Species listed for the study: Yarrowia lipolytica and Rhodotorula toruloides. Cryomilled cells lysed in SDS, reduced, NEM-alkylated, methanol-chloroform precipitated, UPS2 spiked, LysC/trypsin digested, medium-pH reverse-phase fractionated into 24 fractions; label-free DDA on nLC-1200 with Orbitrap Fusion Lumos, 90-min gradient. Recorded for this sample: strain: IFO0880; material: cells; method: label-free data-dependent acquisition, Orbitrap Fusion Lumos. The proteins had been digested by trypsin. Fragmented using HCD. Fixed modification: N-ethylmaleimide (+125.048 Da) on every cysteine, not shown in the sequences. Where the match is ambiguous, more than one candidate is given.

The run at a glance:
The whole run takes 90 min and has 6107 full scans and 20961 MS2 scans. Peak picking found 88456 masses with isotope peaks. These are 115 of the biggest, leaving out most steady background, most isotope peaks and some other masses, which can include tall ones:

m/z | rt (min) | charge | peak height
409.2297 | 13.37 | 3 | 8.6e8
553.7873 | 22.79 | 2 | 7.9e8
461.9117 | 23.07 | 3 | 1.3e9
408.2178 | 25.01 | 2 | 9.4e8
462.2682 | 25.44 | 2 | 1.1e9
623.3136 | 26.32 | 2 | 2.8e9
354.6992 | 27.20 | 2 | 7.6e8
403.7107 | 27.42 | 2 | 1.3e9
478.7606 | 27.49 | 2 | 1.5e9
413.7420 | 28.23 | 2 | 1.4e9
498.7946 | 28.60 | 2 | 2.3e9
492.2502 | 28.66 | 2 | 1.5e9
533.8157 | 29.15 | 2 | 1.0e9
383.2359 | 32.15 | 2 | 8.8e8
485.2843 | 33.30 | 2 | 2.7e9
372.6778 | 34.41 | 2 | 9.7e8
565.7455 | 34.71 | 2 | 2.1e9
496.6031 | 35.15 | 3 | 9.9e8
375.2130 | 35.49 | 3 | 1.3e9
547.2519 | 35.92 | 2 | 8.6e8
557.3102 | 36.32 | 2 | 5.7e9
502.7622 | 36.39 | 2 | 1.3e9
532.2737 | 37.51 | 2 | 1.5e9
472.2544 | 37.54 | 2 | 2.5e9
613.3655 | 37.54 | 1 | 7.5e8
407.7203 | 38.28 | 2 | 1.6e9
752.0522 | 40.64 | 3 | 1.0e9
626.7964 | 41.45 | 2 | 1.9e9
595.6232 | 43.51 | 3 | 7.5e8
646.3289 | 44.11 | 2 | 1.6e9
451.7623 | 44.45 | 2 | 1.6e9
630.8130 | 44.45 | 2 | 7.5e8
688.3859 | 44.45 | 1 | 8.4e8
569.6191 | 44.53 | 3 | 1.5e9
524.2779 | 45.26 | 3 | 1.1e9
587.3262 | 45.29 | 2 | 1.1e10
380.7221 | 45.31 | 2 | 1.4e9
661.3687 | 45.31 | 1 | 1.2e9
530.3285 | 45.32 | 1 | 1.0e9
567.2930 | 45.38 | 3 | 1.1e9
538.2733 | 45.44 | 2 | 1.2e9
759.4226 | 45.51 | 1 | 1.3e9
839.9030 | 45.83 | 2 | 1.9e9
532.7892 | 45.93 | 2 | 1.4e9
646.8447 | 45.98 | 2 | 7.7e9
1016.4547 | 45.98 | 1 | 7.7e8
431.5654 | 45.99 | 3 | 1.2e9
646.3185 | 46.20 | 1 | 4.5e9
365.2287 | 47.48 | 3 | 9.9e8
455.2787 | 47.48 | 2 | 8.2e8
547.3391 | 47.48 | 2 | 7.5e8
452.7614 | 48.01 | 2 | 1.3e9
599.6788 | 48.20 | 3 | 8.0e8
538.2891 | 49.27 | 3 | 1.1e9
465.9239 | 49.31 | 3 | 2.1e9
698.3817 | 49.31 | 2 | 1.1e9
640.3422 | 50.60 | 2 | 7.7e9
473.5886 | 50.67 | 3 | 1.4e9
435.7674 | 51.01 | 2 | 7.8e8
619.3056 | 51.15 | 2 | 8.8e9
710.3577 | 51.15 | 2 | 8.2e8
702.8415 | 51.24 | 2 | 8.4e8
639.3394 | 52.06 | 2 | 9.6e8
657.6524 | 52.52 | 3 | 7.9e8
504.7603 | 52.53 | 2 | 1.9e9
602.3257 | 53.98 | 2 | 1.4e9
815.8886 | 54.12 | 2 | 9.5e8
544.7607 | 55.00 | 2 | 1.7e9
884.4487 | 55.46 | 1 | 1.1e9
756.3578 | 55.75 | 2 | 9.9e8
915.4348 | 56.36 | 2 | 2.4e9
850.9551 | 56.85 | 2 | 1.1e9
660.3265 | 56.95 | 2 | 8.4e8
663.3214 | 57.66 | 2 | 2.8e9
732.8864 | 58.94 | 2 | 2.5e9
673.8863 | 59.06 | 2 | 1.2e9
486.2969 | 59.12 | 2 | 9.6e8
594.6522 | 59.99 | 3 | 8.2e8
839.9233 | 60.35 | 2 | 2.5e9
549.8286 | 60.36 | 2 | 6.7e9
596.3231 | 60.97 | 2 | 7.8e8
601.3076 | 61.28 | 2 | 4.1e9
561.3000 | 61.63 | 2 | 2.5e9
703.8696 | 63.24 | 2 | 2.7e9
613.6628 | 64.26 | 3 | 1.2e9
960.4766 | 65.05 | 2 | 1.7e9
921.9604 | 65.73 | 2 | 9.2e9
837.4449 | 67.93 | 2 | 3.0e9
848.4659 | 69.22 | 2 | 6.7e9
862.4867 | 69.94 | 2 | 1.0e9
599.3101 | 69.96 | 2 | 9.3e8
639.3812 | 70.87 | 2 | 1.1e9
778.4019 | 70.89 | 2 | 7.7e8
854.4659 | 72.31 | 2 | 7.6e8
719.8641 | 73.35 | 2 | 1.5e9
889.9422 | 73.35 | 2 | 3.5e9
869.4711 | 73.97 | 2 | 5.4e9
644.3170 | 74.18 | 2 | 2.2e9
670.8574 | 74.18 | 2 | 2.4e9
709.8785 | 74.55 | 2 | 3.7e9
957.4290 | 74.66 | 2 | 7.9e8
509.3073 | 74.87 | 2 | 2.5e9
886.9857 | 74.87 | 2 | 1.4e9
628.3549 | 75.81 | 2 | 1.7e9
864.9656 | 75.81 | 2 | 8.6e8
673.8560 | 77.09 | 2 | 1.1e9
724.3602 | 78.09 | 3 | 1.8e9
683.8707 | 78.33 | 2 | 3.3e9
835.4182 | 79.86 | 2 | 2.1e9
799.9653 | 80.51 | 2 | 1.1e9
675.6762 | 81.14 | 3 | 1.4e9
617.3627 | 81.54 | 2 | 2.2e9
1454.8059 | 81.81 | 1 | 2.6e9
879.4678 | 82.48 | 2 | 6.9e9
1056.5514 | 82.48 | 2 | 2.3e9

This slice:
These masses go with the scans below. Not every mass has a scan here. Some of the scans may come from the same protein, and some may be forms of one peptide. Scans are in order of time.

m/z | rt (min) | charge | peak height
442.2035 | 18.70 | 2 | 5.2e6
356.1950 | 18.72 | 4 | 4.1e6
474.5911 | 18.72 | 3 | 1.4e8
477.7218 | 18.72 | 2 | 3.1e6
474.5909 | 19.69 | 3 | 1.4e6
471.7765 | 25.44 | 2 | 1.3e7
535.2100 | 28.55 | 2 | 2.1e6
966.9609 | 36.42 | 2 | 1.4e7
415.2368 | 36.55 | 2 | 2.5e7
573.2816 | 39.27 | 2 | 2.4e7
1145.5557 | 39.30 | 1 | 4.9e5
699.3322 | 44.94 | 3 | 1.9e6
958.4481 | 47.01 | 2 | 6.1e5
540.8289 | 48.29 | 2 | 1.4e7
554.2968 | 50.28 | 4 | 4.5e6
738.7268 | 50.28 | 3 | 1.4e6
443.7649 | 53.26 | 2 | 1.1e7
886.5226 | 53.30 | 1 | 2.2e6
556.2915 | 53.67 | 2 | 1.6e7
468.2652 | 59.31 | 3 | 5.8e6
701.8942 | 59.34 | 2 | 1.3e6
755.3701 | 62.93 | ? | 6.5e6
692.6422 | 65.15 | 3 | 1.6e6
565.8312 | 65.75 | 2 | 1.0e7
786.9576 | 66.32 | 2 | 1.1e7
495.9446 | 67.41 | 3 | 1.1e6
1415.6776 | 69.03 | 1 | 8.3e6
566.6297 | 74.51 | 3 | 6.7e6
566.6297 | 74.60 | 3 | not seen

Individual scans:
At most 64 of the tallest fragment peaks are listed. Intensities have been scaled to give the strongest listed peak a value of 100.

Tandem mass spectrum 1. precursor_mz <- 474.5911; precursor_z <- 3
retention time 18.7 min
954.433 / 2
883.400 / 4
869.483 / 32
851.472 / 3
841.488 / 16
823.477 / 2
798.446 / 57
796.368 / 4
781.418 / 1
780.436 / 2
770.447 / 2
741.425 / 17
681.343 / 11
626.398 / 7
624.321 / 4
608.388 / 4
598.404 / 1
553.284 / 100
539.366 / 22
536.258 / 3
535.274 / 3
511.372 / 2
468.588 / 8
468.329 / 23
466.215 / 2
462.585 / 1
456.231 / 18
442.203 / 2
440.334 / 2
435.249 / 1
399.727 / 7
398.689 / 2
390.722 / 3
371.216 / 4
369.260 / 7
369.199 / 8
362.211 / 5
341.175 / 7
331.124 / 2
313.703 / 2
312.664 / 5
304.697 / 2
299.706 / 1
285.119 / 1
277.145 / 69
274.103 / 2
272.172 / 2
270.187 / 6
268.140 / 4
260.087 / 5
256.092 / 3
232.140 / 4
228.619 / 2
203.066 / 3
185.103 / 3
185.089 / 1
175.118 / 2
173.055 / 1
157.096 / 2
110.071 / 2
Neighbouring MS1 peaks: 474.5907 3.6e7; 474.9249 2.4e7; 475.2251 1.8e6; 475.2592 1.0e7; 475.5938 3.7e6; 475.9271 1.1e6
Possible sequences:
1. RVLVASDGAPSHGR (99%)
What each peak is:
175.118,y1
232.140,y2
369.199,y3
185.103,y3++
456.231,y4
228.619,y4++
553.284,y5
277.145,y5++
624.321,y6
312.664,y6++
681.343,y7
341.175,y7++
796.368,y8
398.689,y8++
883.400,y9
442.203,y9++
954.433,y10
369.260,b3
468.329,b4
539.366,b5
270.187,b5++
626.398,b6
313.703,b6++
741.425,b7
371.216,b7++
798.446,b8
399.727,b8++
869.483,b9
435.249,b9++
535.274,y5-H2O
536.258,y5-NH3
268.140,y5-H2O++
608.388,b6-H2O
304.697,b6-H2O++
362.211,b7-H2O++
780.436,b8-H2O
781.418,b8-NH3
390.722,b8-H2O++
851.472,b9-H2O
440.334,a4
511.372,a5
598.404,a6
770.447,a8
841.488,a9
468.588,p-H2O+++
173.055,internal DG
203.066,internal SD
256.092,internal ASD-H2O
260.087,internal SDG
274.103,internal ASD
331.124,internal ASDG
110.071,Imm-H

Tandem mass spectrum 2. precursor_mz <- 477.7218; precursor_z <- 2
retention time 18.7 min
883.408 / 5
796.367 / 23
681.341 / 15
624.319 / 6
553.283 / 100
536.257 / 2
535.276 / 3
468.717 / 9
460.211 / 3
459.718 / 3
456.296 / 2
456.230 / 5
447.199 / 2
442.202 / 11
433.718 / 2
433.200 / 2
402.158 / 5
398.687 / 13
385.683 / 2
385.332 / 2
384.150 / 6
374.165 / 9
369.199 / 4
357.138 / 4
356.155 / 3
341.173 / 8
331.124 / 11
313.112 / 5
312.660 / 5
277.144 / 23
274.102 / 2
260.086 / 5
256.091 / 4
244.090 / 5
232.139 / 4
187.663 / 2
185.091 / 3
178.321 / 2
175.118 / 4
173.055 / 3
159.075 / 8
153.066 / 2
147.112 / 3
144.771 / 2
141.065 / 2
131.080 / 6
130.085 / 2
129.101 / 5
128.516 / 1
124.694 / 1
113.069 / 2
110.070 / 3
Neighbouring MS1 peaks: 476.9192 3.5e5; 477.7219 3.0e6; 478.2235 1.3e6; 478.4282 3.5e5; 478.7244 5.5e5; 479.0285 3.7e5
Compared with scan 1, the neutral mass is about 467.32 Da lighter. The two peak together, so the shorter may have broken off the longer in the ion source. The peaks in common include that scan's y6, y6++, y7, y7++, y8, y8++, y9 and y9++. Moved by the same mass: that scan's b6 to 159.075 (b2 here), b7 to 274.102 (b3 here), b8 to 331.124 (b4 here), b9 to 402.158 (b5 here).
Possible sequences:
1. ASDGAPSHGR (99%)
What each peak is:
175.118,y1
232.139,y2
369.199,y3
456.230,y4
553.283,y5
277.144,y5++
624.319,y6
312.660,y6++
681.341,y7
341.173,y7++
796.367,y8
398.687,y8++
883.408,y9
442.202,y9++
159.075,b2
274.102,b3
331.124,b4
402.158,b5
535.276,y5-H2O
536.257,y5-NH3
433.200,y9-H2O++
141.065,b2-H2O
256.091,b3-H2O
313.112,b4-H2O
384.150,b5-H2O
131.080,a2
374.165,a5
468.717,p-H2O++
173.055,internal DG
185.091,internal PS
244.090,internal DGA
260.086,internal SDG
110.070,Imm-H

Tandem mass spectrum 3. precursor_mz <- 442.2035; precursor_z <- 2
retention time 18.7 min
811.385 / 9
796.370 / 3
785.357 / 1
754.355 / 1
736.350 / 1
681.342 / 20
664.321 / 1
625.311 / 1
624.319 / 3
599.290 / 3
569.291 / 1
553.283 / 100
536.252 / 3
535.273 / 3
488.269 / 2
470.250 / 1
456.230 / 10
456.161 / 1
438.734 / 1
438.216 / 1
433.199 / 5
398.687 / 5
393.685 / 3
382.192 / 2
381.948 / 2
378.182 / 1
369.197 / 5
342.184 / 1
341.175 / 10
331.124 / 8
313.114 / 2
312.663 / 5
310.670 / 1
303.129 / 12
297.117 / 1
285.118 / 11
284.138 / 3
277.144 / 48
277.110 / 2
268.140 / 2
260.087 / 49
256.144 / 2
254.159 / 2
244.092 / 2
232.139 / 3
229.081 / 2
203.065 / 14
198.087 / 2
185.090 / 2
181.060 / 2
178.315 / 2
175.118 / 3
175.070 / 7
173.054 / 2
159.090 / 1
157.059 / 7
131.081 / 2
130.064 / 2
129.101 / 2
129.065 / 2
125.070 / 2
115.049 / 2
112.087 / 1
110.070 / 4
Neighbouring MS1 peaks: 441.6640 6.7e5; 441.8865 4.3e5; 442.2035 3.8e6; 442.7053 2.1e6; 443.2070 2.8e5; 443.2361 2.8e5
Compared with scan 2, the neutral mass is about 71.04 Da lighter. The two peak together, so the shorter may have broken off the longer in the ion source. Shared peaks include that scan's y5, y5++, y6, y6++, y7, y7++, y8 and y8++. Shifted by that mass: scan 2's b3 to 203.065 (b2 here), b4 to 260.087 (b3 here), b5 to 331.124 (b4 here).
Possible sequences:
1. SDGAPSHGR (99%)
What each peak is:
175.118,y1
232.139,y2
369.197,y3
456.230,y4
553.283,y5
277.144,y5++
624.319,y6
312.663,y6++
681.342,y7
341.175,y7++
796.370,y8
398.687,y8++
203.065,b2
260.087,b3
331.124,b4
438.216,y4-H2O
535.273,y5-H2O
536.252,y5-NH3
268.140,y5-H2O++
664.321,y7-NH3
313.114,b4-H2O
175.070,a2
303.129,a4
433.199,p-H2O++
129.065,internal GA
173.054,internal DG
185.090,internal PS
244.092,internal DGA
110.070,Imm-H
112.087,Imm-R-NH3

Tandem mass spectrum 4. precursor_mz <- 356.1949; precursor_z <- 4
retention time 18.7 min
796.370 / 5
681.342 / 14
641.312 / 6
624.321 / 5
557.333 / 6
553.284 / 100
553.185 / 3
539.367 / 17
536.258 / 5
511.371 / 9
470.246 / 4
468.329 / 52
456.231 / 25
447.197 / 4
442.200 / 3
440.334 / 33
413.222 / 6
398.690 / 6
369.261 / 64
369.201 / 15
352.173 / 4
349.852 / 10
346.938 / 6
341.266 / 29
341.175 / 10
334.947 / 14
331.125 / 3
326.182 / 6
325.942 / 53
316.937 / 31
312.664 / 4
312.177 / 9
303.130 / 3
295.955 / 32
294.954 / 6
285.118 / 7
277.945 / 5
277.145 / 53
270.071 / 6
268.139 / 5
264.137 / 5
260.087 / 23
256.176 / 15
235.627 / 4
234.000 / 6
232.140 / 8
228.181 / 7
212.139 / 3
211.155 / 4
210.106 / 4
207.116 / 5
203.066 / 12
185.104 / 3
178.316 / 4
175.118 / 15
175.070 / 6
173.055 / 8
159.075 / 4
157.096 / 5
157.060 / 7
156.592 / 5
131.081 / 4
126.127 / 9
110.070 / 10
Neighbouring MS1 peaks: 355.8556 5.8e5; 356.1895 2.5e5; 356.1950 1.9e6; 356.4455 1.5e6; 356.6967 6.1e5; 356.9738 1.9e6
Same neutral mass as scan 1, in a different charge state and at about the same time. The peaks in common include that scan's y5++, y6, y6++, y7, y7++, y8, y8++ and y9++.
Possible sequences:
1. RVLVASDGAPSHGR (99%)
What each peak is:
175.118,y1
232.140,y2
369.201,y3
185.104,y3++
456.231,y4
553.284,y5
277.145,y5++
624.321,y6
312.664,y6++
681.342,y7
341.175,y7++
796.370,y8
398.690,y8++
442.200,y9++
256.176,b2
369.261,b3
468.329,b4
539.367,b5
352.173,y3-NH3
536.258,y5-NH3
268.139,y5-H2O++
228.181,a2
341.266,a3
440.334,a4
511.371,a5
131.081,internal AS-CO
159.075,internal AS
173.055,internal DG
175.070,internal SD-CO
203.066,internal SD
260.087,internal SDG
331.125,internal ASDG
110.070,Imm-H

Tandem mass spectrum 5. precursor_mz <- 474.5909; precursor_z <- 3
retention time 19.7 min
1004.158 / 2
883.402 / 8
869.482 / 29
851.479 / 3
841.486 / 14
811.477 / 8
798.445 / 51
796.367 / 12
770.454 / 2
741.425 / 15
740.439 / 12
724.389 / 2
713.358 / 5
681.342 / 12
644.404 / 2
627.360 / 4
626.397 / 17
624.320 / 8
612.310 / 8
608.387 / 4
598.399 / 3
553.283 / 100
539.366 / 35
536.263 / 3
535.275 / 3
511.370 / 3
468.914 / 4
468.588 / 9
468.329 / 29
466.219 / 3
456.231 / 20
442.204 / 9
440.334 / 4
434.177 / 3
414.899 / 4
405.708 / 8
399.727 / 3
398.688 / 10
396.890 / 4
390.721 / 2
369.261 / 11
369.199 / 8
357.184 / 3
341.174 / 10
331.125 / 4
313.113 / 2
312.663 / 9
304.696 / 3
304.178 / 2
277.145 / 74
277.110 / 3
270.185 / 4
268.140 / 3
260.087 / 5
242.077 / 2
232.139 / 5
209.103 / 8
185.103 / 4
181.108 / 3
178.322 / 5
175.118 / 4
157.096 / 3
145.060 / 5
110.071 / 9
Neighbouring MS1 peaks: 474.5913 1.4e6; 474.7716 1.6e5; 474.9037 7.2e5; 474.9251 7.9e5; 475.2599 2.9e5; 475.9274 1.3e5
Same neutral mass as scan 4, at another charge. The peaks in common include that scan's y5++, y6, y6++, y7, y7++, y8, y8++ and y9++.
Possible sequences:
1. RVLVASDGAPSHGR (99%)
What each peak is:
175.118,y1
232.139,y2
369.199,y3
185.103,y3++
456.231,y4
553.283,y5
277.145,y5++
624.320,y6
312.663,y6++
681.342,y7
341.174,y7++
796.367,y8
398.688,y8++
883.402,y9
442.204,y9++
369.261,b3
468.329,b4
539.366,b5
270.185,b5++
626.397,b6
741.425,b7
798.445,b8
399.727,b8++
869.482,b9
535.275,y5-H2O
268.140,y5-H2O++
608.387,b6-H2O
304.696,b6-H2O++
390.721,b8-H2O++
851.479,b9-H2O
440.334,a4
511.370,a5
598.399,a6
770.454,a8
841.486,a9
468.588,p-H2O+++
468.914,p-NH3+++
242.077,internal SDG-H2O
260.087,internal SDG
331.125,internal ASDG
110.071,Imm-H

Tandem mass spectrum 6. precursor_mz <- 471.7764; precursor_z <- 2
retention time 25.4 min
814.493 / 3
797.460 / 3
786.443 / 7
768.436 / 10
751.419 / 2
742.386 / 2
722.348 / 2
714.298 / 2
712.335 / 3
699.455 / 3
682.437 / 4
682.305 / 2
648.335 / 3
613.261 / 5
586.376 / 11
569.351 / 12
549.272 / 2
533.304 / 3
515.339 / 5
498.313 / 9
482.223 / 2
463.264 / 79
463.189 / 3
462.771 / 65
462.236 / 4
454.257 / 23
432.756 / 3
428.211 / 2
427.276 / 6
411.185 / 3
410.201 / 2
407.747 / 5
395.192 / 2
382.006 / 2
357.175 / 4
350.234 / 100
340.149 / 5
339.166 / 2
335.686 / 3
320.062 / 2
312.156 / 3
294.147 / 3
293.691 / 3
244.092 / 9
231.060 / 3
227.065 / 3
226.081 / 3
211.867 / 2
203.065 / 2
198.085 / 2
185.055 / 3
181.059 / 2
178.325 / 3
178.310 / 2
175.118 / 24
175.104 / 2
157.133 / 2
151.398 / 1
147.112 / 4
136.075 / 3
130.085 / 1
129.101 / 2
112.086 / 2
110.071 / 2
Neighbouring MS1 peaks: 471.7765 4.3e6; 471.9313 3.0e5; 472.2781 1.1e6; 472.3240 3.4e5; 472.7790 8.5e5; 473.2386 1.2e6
Possible sequences:
1. QDIAALRR (98%)
What each peak is:
175.118,y1
515.339,y4
586.376,y5
293.691,y5++
699.455,y6
350.234,y6++
814.493,y7
407.747,y7++
244.092,b2
357.175,b3
428.211,b4
768.436,b7
427.276,y3-NH3
498.313,y4-NH3
569.351,y5-NH3
682.437,y6-NH3
797.460,y7-NH3
226.081,b2-H2O
227.065,b2-NH3
339.166,b3-H2O
340.149,b3-NH3
410.201,b4-H2O
411.185,b4-NH3
482.223,b5-NH3
462.771,p-H2O++
463.264,p-NH3++
112.086,Imm-R-NH3

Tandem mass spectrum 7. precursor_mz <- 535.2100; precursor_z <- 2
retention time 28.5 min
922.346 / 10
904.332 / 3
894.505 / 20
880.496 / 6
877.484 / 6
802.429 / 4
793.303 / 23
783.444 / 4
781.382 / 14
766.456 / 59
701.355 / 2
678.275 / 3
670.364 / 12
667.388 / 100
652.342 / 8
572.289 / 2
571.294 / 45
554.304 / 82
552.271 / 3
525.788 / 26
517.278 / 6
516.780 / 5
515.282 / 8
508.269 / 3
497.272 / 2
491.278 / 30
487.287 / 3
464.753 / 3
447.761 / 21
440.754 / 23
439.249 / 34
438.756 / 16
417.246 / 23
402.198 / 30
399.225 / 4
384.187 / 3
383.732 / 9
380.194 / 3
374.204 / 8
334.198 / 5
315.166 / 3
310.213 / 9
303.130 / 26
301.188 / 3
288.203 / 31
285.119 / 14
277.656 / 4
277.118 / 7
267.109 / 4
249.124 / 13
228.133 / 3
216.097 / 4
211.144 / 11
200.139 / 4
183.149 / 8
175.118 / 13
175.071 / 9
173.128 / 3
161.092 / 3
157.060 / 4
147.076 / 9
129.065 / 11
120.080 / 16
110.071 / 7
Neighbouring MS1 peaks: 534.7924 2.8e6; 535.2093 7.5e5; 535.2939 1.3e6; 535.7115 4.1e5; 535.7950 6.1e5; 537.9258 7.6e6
Possible sequences:
1. FEDCTSDK (55%)
What each peak is:
678.275,y5
793.303,y6
922.346,y7
277.118,b2
904.332,y7-H2O
249.124,a2
120.080,Imm-F
Likely interfering peptide: SSQVLHELR [z=2] - b2 175.071, y1 175.118, y2 288.203, b3 303.130, b4 402.198, y3 417.246, b5 515.282, y4 554.304, b6 652.342, y5 667.388, y6 766.456, b7 781.382

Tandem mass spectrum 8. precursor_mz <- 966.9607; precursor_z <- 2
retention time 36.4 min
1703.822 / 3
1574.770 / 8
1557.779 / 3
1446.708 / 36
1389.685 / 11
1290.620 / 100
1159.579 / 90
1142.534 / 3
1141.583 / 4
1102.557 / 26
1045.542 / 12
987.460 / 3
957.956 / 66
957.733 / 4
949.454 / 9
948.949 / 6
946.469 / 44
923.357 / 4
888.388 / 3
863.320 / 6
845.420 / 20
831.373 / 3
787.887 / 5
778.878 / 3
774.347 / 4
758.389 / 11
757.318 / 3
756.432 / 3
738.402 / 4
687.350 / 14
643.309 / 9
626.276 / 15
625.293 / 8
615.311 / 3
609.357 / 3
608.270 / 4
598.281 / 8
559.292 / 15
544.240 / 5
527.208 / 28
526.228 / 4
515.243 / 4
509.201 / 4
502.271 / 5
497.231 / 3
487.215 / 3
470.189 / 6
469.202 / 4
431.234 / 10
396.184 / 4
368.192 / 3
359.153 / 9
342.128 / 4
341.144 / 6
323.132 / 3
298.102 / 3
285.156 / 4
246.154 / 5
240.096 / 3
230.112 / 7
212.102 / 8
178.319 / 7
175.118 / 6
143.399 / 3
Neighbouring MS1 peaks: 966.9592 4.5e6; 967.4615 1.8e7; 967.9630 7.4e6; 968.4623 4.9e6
Possible sequences:
1. QTEQGVMGGVTSAQGAGQAR (99%)
What each peak is:
175.118,y1
246.154,y2
431.234,y4
502.271,y5
559.292,y6
687.350,y7
758.389,y8
845.420,y9
946.469,y10
1045.542,y11
1102.557,y12
1159.579,y13
1290.620,y14
1389.685,y15
1446.708,y16
1574.770,y17
787.887,y17++
1703.822,y18
230.112,b2
359.153,b3
487.215,b4
544.240,b5
643.309,b6
774.347,b7
831.373,b8
888.388,b9
987.460,b10
1141.583,y13-H2O
778.878,y17-H2O++
212.102,b2-H2O
341.144,b3-H2O
342.128,b3-NH3
469.202,b4-H2O
470.189,b4-NH3
526.228,b5-H2O
527.208,b5-NH3
625.293,b6-H2O
626.276,b6-NH3
757.318,b7-NH3
615.311,a6
957.956,p-H2O++
285.156,internal QGV

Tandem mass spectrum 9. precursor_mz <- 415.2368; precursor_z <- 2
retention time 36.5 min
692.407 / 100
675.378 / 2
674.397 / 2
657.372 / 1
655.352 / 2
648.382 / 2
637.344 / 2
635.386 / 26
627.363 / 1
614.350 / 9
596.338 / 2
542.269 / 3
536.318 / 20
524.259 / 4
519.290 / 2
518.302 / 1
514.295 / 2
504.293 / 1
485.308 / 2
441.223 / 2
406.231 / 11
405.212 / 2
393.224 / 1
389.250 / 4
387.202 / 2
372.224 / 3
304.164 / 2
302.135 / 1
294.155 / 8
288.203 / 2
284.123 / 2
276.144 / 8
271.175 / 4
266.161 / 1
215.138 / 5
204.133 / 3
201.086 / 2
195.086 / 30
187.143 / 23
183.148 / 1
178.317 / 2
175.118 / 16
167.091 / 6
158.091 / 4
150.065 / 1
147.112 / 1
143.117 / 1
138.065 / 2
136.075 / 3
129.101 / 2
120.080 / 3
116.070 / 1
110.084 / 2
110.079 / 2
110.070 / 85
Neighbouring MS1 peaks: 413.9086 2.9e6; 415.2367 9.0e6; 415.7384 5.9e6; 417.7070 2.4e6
Possible sequences:
1. HGVFTLR (99%)
What each peak is:
175.118,y1
288.203,y2
389.250,y3
536.318,y4
635.386,y5
692.407,y6
195.086,b2
294.155,b3
441.223,b4
542.269,b5
655.352,b6
158.091,y1-NH3
271.175,y2-NH3
372.224,y3-NH3
518.302,y4-H2O
519.290,y4-NH3
674.397,y6-H2O
675.378,y6-NH3
276.144,b3-H2O
524.259,b5-H2O
637.344,b6-H2O
167.091,a2
266.161,a3
627.363,a6
406.231,p-H2O++
187.143,internal TL-CO
215.138,internal TL
304.164,internal GVF
405.212,internal GVFT
110.070,Imm-H
120.080,Imm-F

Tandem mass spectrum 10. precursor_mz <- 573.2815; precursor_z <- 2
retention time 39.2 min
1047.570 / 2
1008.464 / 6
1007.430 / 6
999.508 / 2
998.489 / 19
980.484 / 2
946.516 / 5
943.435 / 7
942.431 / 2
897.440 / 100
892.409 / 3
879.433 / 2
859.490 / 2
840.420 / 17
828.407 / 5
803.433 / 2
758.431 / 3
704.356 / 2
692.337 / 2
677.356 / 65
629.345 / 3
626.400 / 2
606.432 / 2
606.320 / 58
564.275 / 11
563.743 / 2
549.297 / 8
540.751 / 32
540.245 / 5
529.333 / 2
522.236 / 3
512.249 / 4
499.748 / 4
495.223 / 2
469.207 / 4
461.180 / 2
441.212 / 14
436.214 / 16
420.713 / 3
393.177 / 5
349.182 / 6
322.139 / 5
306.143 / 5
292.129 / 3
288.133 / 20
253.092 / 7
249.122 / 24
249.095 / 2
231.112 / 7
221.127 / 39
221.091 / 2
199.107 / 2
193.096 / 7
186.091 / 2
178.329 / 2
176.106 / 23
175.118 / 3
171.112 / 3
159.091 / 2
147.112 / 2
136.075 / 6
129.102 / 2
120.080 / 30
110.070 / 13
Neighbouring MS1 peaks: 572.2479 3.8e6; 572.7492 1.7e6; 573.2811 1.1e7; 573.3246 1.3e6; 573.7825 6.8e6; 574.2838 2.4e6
Possible sequences:
1. FTGYAGLSSSR (99%)
What each peak is:
175.118,y1
349.182,y3
436.214,y4
549.297,y5
606.320,y6
677.356,y7
840.420,y8
420.713,y8++
897.440,y9
998.489,y10
499.748,y10++
249.122,b2
306.143,b3
469.207,b4
540.245,b5
879.433,y9-H2O
980.484,y10-H2O
231.112,b2-H2O
288.133,b3-H2O
522.236,b5-H2O
692.337,b7-H2O
221.127,a2
441.212,a4
512.249,a5
564.275,p-H2O++
171.112,internal GL
193.096,internal GY-CO
221.091,internal GY
292.129,internal GYA
322.139,internal TGY
393.177,internal TGYA
120.080,Imm-F
136.075,Imm-Y

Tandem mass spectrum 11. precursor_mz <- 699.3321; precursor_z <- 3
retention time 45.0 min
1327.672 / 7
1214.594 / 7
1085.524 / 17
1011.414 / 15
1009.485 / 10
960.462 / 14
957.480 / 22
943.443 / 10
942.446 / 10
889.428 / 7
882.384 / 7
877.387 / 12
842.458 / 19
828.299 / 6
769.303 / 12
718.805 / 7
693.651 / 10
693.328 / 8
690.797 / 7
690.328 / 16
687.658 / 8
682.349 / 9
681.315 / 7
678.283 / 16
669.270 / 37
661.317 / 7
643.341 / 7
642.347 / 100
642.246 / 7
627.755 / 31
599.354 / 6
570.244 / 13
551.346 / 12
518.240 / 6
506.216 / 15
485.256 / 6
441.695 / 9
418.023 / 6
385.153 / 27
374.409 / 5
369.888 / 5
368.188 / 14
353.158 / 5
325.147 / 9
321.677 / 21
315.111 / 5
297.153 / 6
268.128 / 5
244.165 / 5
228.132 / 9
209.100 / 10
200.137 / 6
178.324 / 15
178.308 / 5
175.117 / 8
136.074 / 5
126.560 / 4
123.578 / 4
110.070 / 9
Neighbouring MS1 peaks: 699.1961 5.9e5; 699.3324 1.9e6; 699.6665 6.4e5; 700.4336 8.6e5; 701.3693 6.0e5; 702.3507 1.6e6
Possible sequences:
1. HAFM(ox)HELEQDTVPEIQR (99%)
What each peak is:
175.117,y1
642.347,y5
321.677,y5++
842.458,y7
957.480,y8
1214.594,y10
1327.672,y11
209.100,b2
769.303,b6
385.153,b6++
882.384,b7
441.695,b7++
1011.414,b8
506.216,b8++
570.244,b9++
627.755,b10++
678.283,b11++
669.270,b11-H2O++
718.805,b12-H2O++
693.328,p-H2O+++
693.651,p-NH3+++
110.070,Imm-H

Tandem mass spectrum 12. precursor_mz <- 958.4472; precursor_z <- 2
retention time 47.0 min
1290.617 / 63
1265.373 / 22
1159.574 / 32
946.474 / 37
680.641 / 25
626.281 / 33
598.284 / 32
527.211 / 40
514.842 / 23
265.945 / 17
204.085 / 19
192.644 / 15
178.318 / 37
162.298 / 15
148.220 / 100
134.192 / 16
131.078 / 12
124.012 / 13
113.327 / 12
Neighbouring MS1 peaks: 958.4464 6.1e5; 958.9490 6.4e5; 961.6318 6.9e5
Against scan 8, this peptide measures about 17.03 Da lighter. Recurring here: that scan's y10 and y14. Moved by the same mass: that scan's b5 to 527.211, b6 to 626.281.
Possible sequences:
1. (pyro)-QTEQGVMGGVTSAQGAGQAR (60%)
What each peak is:
946.474,y10
1290.617,y14
527.211,b5
626.281,b6
598.284,a6

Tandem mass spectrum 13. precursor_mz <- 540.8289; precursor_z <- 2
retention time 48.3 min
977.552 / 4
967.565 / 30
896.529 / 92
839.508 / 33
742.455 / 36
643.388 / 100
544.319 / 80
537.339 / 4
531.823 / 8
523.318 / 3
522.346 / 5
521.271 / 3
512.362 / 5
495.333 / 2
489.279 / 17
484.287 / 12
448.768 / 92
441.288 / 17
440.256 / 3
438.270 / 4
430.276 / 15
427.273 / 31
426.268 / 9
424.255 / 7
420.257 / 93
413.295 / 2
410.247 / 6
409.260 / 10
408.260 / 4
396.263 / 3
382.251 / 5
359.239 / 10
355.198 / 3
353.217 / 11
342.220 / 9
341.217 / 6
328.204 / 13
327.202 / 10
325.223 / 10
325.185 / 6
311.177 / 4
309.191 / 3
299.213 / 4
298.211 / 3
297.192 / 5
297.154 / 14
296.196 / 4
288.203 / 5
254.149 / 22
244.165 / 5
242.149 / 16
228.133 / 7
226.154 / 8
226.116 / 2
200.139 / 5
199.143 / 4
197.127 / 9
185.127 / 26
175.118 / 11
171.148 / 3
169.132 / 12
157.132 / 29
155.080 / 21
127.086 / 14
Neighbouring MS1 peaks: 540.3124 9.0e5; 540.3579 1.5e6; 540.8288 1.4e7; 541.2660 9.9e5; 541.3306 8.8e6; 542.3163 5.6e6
Possible sequences:
1. LAGPVVNAAIR (99%)
What each peak is:
175.118,y1
288.203,y2
359.239,y3
430.276,y4
544.319,y5
643.388,y6
742.455,y7
839.508,y8
420.257,y8++
896.529,y9
448.768,y9++
967.565,y10
484.287,y10++
185.127,b2
242.149,b3
438.270,b5
537.339,b6
440.256,y9-NH3++
157.132,a2
531.823,p-H2O++
127.086,internal GP-CO
155.080,internal GP
169.132,internal PV-CO
171.148,internal VV-CO
197.127,internal PV
199.143,internal VV
226.116,internal AGP
254.149,internal GPV
296.196,internal PVV
325.185,internal AGPV
353.217,internal GPVV

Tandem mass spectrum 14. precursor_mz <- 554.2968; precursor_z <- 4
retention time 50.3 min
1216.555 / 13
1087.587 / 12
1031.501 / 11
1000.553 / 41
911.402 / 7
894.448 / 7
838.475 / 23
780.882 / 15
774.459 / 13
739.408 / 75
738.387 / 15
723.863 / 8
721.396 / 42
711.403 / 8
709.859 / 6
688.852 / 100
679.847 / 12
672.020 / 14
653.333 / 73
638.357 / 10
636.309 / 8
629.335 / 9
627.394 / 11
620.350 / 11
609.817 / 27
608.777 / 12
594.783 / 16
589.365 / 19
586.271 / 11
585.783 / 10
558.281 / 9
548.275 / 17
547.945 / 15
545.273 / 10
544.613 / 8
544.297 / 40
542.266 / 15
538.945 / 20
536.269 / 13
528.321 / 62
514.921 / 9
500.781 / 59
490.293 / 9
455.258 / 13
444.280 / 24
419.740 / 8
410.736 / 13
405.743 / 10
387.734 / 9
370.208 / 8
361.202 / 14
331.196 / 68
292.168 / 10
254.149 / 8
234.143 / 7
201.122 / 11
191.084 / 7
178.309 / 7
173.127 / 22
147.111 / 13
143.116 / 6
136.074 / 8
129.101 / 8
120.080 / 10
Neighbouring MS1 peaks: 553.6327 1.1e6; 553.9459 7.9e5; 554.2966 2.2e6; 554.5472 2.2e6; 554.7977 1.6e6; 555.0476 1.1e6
Possible sequences:
1. TVRPPSTVASMSPEFVPQRK (99%)
What each peak is:
147.111,y1
528.321,y4
627.394,y5
774.459,y6
387.734,y6++
1000.553,y8
500.781,y8++
1087.587,y9
544.297,y9++
609.817,y10++
653.333,y11++
688.852,y12++
738.387,y13++
672.020,y18+++
201.122,b2
638.357,b6
739.408,b7
370.208,b7++
838.475,b8
419.740,b8++
455.258,b9++
129.101,y1-H2O
679.847,y12-H2O++
620.350,b6-H2O
721.396,b7-H2O
361.202,b7-H2O++
410.736,b8-H2O++
173.127,a2
120.080,Imm-F

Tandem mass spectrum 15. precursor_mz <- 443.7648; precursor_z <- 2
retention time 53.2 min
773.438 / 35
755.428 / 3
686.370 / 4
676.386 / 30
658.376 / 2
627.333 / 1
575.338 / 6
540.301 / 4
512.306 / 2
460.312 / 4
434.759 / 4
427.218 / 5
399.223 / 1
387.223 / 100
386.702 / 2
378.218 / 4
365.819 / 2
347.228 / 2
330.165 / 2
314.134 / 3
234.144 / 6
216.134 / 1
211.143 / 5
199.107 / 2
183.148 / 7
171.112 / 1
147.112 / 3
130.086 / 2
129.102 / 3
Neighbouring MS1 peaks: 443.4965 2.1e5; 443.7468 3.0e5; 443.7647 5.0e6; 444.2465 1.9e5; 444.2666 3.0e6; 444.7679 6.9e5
Possible sequences:
1. LPTDLLSK (99%)
What each peak is:
147.112,y1
234.144,y2
347.228,y3
460.312,y4
575.338,y5
676.386,y6
773.438,y7
387.223,y7++
211.143,b2
427.218,b4
540.301,b5
129.102,y1-H2O
130.086,y1-NH3
216.134,y2-H2O
658.376,y6-H2O
755.428,y7-H2O
378.218,y7-H2O++
183.148,a2
399.223,a4
512.306,a5
434.759,p-H2O++
171.112,internal PT-CO
199.107,internal PT
314.134,internal PTD
330.165,internal TDL
627.333,internal PTDLLS

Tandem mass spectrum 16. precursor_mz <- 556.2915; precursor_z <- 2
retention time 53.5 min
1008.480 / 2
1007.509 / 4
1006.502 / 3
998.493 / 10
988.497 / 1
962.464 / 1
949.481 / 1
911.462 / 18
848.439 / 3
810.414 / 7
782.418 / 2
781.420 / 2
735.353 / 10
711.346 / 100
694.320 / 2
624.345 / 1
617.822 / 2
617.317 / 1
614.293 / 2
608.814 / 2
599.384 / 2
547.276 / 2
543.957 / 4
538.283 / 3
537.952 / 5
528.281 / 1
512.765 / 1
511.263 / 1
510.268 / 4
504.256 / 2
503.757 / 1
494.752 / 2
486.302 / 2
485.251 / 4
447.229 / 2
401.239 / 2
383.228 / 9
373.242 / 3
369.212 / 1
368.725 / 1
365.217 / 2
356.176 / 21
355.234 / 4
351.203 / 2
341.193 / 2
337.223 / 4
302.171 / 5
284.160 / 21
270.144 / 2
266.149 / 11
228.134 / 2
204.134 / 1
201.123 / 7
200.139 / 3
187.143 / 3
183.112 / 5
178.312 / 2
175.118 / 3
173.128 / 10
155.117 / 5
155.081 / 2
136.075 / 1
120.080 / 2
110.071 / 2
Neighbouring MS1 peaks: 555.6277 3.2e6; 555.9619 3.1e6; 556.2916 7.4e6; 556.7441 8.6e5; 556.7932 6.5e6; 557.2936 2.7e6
Possible sequences:
1. LSTVPEYFR (99%)
What each peak is:
175.118,y1
485.251,y3
614.293,y4
711.346,y5
356.176,y5++
810.414,y6
911.462,y7
998.493,y8
201.123,b2
302.171,b3
401.239,b4
694.320,y5-NH3
447.229,y7-H2O++
183.112,b2-H2O
284.160,b3-H2O
383.228,b4-H2O
173.128,a2
373.242,a4
120.080,Imm-F
136.075,Imm-Y

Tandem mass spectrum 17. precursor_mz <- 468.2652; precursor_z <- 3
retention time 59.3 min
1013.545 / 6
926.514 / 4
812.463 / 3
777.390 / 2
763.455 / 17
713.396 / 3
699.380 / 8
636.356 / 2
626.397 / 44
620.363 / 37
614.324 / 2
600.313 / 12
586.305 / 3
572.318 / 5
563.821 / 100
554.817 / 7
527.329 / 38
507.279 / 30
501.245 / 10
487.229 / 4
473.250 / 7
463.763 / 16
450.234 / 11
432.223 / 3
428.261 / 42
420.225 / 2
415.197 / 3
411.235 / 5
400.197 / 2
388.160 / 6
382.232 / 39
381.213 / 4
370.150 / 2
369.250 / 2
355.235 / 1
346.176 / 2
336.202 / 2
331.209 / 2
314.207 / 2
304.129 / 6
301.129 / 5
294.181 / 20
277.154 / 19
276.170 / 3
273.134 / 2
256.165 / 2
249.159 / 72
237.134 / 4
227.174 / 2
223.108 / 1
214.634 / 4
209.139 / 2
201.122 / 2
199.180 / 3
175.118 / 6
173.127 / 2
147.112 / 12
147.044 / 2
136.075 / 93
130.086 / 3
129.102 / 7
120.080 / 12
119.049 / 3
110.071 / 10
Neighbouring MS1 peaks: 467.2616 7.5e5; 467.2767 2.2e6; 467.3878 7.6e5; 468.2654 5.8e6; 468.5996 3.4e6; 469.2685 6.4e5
Possible sequences:
1. YLLSYHVVPGVR (99%)
What each peak is:
175.118,y1
331.209,y3
428.261,y4
214.634,y4++
527.329,y5
626.397,y6
763.455,y7
382.232,y7++
926.514,y8
463.763,y8++
1013.545,y9
507.279,y9++
563.821,y10++
620.363,y11++
277.154,b2
777.390,b6
411.235,y4-NH3
554.817,y10-H2O++
249.159,a2
173.127,internal LS-CO
199.180,internal LL-CO
201.122,internal LS
209.139,internal HV-CO
227.174,internal LL
237.134,internal HV
273.134,internal YH-CO
301.129,internal YH
314.207,internal LLS
336.202,internal HVV
370.150,internal SYH-H2O
388.160,internal SYH
400.197,internal YHV
487.229,internal SYHV
501.245,internal LSYH
110.071,Imm-H
136.075,Imm-Y

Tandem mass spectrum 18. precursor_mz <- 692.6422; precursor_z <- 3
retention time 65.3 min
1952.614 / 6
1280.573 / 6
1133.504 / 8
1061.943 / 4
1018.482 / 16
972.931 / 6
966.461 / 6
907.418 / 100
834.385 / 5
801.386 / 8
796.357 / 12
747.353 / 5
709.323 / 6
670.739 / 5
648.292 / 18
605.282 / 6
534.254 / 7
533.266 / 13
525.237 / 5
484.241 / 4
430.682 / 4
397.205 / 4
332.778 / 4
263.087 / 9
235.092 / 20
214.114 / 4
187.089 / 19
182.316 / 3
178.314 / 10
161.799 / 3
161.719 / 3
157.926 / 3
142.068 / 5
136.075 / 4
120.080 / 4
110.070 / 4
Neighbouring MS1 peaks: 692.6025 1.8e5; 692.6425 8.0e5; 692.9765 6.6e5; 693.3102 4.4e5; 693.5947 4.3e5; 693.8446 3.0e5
Possible sequences:
1. MMPDLAHFDPSSVDSSPSR (99%)
What each peak is:
533.266,y5
648.292,y6
747.353,y7
834.385,y8
1018.482,y10
1133.504,y11
1280.573,y12
709.323,y13++
801.386,y15++
907.418,y17++
605.282,y17+++
972.931,y18++
263.087,b2
796.357,b7
235.092,a2
397.205,internal PDLA
110.070,Imm-H
120.080,Imm-F

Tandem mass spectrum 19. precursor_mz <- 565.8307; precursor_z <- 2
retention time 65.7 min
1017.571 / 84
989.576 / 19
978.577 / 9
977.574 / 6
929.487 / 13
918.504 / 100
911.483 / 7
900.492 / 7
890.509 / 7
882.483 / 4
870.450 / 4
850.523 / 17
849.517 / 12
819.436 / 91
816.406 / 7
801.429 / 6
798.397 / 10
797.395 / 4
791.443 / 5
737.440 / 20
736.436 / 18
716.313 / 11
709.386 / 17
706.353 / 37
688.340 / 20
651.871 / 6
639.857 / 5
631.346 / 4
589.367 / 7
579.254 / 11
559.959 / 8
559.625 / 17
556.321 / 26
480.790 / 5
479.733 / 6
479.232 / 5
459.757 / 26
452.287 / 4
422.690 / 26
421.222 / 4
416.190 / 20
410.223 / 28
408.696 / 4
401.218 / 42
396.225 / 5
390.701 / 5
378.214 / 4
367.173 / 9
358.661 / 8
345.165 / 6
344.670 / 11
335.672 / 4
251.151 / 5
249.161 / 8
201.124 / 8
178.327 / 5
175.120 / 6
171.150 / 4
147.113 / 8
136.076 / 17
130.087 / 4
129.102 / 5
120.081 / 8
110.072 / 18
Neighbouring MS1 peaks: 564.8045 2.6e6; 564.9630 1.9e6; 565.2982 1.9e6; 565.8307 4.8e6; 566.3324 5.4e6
Possible sequences: no reliable match

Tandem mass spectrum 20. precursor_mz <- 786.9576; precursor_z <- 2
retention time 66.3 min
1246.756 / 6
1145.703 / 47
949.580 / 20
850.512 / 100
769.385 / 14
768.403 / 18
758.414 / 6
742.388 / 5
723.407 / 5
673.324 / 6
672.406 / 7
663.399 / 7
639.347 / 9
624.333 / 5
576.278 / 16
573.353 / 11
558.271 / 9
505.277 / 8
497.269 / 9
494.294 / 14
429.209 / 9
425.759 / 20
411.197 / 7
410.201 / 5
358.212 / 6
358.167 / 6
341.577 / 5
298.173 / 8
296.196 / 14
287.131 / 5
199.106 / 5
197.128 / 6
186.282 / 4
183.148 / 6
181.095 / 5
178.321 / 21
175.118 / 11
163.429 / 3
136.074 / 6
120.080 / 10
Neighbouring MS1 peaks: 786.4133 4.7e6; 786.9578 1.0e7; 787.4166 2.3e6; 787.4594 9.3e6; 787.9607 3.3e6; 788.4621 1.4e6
Possible sequences:
1. SAAPTPVVPPPVLATR (90%)
What each peak is:
175.118,y1
850.512,y8
425.759,y8++
949.580,y9
1145.703,y11
573.353,y11++
1246.756,y12
672.406,y13++
624.333,b7
723.407,b8
663.399,y13-H2O++
410.201,b5-H2O
181.095,internal PT-H2O
197.128,internal PV
199.106,internal PT
296.196,internal PVV
298.173,internal TPV
494.294,internal PTPVV

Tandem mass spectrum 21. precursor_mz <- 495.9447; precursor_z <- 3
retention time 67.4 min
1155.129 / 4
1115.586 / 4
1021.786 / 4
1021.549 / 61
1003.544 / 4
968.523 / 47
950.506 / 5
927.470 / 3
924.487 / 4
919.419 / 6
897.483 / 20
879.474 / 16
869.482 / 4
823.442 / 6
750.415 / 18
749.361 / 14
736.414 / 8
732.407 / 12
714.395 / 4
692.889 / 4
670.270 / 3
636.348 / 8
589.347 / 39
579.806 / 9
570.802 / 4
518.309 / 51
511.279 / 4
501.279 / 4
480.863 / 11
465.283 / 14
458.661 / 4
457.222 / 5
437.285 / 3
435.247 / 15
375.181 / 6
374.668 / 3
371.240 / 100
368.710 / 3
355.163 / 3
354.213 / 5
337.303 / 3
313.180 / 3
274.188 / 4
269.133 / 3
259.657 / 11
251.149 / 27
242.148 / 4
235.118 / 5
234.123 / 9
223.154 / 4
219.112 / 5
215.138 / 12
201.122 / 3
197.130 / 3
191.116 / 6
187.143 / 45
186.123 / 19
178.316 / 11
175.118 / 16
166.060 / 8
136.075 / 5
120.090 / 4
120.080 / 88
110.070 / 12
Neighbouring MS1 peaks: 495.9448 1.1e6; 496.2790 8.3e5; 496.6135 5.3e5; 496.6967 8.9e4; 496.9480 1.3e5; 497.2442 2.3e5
Possible sequences:
1. TLIHPTSFAFPVR (99%)
What each peak is:
175.118,y1
274.188,y2
371.240,y3
186.123,y3++
518.309,y4
259.657,y4++
589.347,y5
736.414,y6
368.710,y6++
823.442,y7
924.487,y8
1021.549,y9
511.279,y9++
579.806,y10++
636.348,y11++
692.889,y12++
215.138,b2
465.283,b4
750.415,b7
897.483,b8
968.523,b9
1115.586,b10
354.213,y3-NH3
501.279,y4-NH3
251.149,y4-NH3++
1003.544,y9-H2O
570.802,y10-H2O++
197.130,b2-H2O
732.407,b7-H2O
879.474,b8-H2O
950.506,b9-H2O
187.143,a2
437.285,a4
869.482,a8
191.116,internal FA-CO
219.112,internal FA
235.118,internal HP
110.070,Imm-H
120.080,Imm-F

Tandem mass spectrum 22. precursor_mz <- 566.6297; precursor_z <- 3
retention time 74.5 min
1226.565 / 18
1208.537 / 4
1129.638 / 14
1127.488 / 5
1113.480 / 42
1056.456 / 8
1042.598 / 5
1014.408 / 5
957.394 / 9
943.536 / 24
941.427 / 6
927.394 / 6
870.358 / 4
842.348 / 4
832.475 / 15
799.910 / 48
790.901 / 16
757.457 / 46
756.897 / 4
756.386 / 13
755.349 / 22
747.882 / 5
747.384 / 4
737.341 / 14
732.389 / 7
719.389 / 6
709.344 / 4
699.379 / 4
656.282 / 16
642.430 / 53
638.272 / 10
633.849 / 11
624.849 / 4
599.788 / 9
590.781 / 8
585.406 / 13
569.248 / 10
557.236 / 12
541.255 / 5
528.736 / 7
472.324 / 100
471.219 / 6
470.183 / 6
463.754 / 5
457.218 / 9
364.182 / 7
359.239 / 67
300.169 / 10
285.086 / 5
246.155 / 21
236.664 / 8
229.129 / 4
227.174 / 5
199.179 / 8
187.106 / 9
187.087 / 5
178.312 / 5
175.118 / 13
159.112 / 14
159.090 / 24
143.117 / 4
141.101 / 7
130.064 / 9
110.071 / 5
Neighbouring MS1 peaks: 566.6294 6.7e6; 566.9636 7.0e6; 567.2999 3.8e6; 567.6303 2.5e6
Possible sequences:
1. VSNMHSVWDGLLIAR (99%)
What each peak is:
175.118,y1
246.155,y2
359.239,y3
472.324,y4
236.664,y4++
585.406,y5
642.430,y6
757.457,y7
943.536,y8
1042.598,y9
1129.638,y10
633.849,y11++
699.379,y12++
756.386,y13++
799.910,y14++
187.106,b2
569.248,b5
656.282,b6
755.349,b7
941.427,b8
471.219,b8++
1056.456,b9
528.736,b9++
1113.480,b10
557.236,b10++
1226.565,b11
229.129,y2-NH3
463.754,y8-NH3++
624.849,y11-H2O++
747.384,y13-H2O++
747.882,y13-NH3++
790.901,y14-H2O++
638.272,b6-H2O
737.341,b7-H2O
1208.537,b11-H2O
159.112,a2
541.255,a5
199.179,internal LL-CO
227.174,internal LL
470.183,internal SNMH
110.071,Imm-H
159.090,Imm-W

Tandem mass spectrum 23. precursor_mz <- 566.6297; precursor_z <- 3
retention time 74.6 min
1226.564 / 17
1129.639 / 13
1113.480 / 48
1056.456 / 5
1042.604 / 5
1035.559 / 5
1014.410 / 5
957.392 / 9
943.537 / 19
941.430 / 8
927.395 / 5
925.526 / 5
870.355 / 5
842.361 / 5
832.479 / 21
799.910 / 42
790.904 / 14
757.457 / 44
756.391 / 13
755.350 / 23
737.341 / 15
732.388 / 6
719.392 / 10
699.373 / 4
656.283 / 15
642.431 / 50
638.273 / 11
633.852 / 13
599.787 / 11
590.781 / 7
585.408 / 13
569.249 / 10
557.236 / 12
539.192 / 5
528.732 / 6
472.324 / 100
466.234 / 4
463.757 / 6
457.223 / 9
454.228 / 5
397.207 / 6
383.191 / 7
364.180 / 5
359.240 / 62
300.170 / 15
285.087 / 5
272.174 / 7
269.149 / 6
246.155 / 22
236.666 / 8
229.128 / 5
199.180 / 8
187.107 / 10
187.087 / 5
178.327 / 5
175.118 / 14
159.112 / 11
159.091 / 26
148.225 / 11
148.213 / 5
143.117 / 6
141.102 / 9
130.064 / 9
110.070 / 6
The same precursor as scan 22 and at about the same time. Shared peaks include scan 22's y7, y8, y9, y10, y11++, y12++, y13++ and y14++.
Possible sequences:
1. VSNMHSVWDGLLIAR (99%)
What each peak is:
175.118,y1
246.155,y2
359.240,y3
472.324,y4
236.666,y4++
585.408,y5
642.431,y6
757.457,y7
943.537,y8
1042.604,y9
1129.639,y10
633.852,y11++
699.373,y12++
756.391,y13++
799.910,y14++
187.107,b2
569.249,b5
656.283,b6
755.350,b7
941.430,b8
1056.456,b9
528.732,b9++
1113.480,b10
557.236,b10++
1226.564,b11
229.128,y2-NH3
925.526,y8-H2O
463.757,y8-NH3++
790.904,y14-H2O++
638.273,b6-H2O
737.341,b7-H2O
159.112,a2
110.070,Imm-H
159.091,Imm-W

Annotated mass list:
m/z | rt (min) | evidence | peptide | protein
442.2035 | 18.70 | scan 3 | SDGAPSHGR | DNA-directed RNA polymerases I and III subunit RPAC1 (A0A0K3CPU6)
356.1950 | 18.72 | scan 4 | RVLVASDGAPSHGR | DNA-directed RNA polymerases I and III subunit RPAC1 (A0A0K3CPU6)
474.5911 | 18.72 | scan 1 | RVLVASDGAPSHGR | DNA-directed RNA polymerases I and III subunit RPAC1 (A0A0K3CPU6)
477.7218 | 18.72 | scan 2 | ASDGAPSHGR | DNA-directed RNA polymerases I and III subunit RPAC1 (A0A0K3CPU6)
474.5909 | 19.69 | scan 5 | RVLVASDGAPSHGR | DNA-directed RNA polymerases I and III subunit RPAC1 (A0A0K3CPU6)
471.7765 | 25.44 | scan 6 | QDIAALRR | Adenylate cyclase (A0A0K3C8T6)
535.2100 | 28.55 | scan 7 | FEDCTSDK (uncertain) | RNA helicase (A0A061AD61), if the peptide is right
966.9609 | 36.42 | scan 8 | QTEQGVMGGVTSAQGAGQAR | Proteophosphoglycan ppg4 (A0A0K3CD37)
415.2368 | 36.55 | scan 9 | HGVFTLR | DNA-directed RNA polymerases I and III subunit RPAC1 (A0A0K3CPU6)
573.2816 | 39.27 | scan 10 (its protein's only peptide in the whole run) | FTGYAGLSSSR | Endoplasmic oxidoreductin 1 (A0A0K3CCY4) (rests on one peptide)
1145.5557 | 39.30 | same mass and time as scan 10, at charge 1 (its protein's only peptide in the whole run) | FTGYAGLSSSR | Endoplasmic oxidoreductin 1 (A0A0K3CCY4) (rests on one peptide)
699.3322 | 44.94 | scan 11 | HAFM(ox)HELEQDTVPEIQR | RNA helicase (A0A061AD61)
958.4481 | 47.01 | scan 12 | (pyro)-QTEQGVMGGVTSAQGAGQAR (uncertain) | Proteophosphoglycan ppg4 (A0A0K3CD37), if the peptide is right
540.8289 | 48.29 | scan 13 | LAGPVVNAAIR | Proteophosphoglycan ppg4 (A0A0K3CD37)
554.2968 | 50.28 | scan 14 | TVRPPSTVASMSPEFVPQRK | Proteophosphoglycan ppg4 (A0A2S9ZY62)
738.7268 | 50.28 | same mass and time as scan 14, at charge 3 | TVRPPSTVASMSPEFVPQRK | Proteophosphoglycan ppg4 (A0A2S9ZY62)
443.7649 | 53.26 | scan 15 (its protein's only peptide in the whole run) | LPTDLLSK | BY PROTMAP: gi|472588148|gb|EMS25620.1| sulfate permease [Rhodosporidium toruloides NP11] gi|647395934|emb|CDR37845.1| RHTO0S03e00254g1_1 [Rhodosporidium toruloides] (A0A0K3CME0) (rests on one peptide)
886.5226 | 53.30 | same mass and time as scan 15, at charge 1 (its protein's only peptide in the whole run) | LPTDLLSK | BY PROTMAP: gi|472588148|gb|EMS25620.1| sulfate permease [Rhodosporidium toruloides NP11] gi|647395934|emb|CDR37845.1| RHTO0S03e00254g1_1 [Rhodosporidium toruloides] (A0A0K3CME0) (rests on one peptide)
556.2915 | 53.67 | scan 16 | LSTVPEYFR | Adenylate cyclase (A0A0K3C8T6)
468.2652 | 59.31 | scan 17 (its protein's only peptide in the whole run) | YLLSYHVVPGVR | Putative Flocculin (A0A0K3CS30) (rests on one peptide)
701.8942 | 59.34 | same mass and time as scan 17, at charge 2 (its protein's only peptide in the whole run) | YLLSYHVVPGVR | Putative Flocculin (A0A0K3CS30) (rests on one peptide)
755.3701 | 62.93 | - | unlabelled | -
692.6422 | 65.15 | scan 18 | MMPDLAHFDPSSVDSSPSR | Proteophosphoglycan ppg4 (A0A2S9ZY62)
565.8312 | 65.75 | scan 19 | unlabelled | -
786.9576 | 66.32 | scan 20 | SAAPTPVVPPPVLATR | Proteophosphoglycan ppg4 (A0A2S9ZY62)
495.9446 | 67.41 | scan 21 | TLIHPTSFAFPVR | Adenylate cyclase (A0A0K3C8T6)
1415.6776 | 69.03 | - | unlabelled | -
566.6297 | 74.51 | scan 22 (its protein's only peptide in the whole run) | VSNMHSVWDGLLIAR | S1/P1 nuclease (A0A0K3CL07) (rests on one peptide)
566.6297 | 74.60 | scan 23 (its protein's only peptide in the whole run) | VSNMHSVWDGLLIAR | S1/P1 nuclease (A0A0K3CL07) (rests on one peptide)

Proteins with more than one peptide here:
- Scans 1, 2, 3, 4, 5 and 9: 4 peptides of DNA-directed RNA polymerases I and III subunit RPAC1 (FGENESH: predicted gene_13.171, A0A0K3CPU6). These scans cover residues 416-429 and 732-738 of its 797 residues.
- Scans 6, 16 and 21: 3 peptides of Adenylate cyclase (FGENESH: predicted gene_3.471, A0A0K3C8T6). These scans cover residues 730-738, 1762-1769 and 1891-1903 of its 2009 residues.
- Scans 8 and 13: 2 peptides of Proteophosphoglycan ppg4 (FGENESH: predicted gene_4.97, A0A0K3CD37). These scans cover residues 88-107 and 924-934 of its 1394 residues. Scan 12 may belong here too.
- Scans 14, 18 and 20: 3 peptides of Proteophosphoglycan ppg4 (AAT19DRAFT_10834, A0A2S9ZY62). These scans cover residues 1-19, 532-547 and 953-972 of its 1683 residues.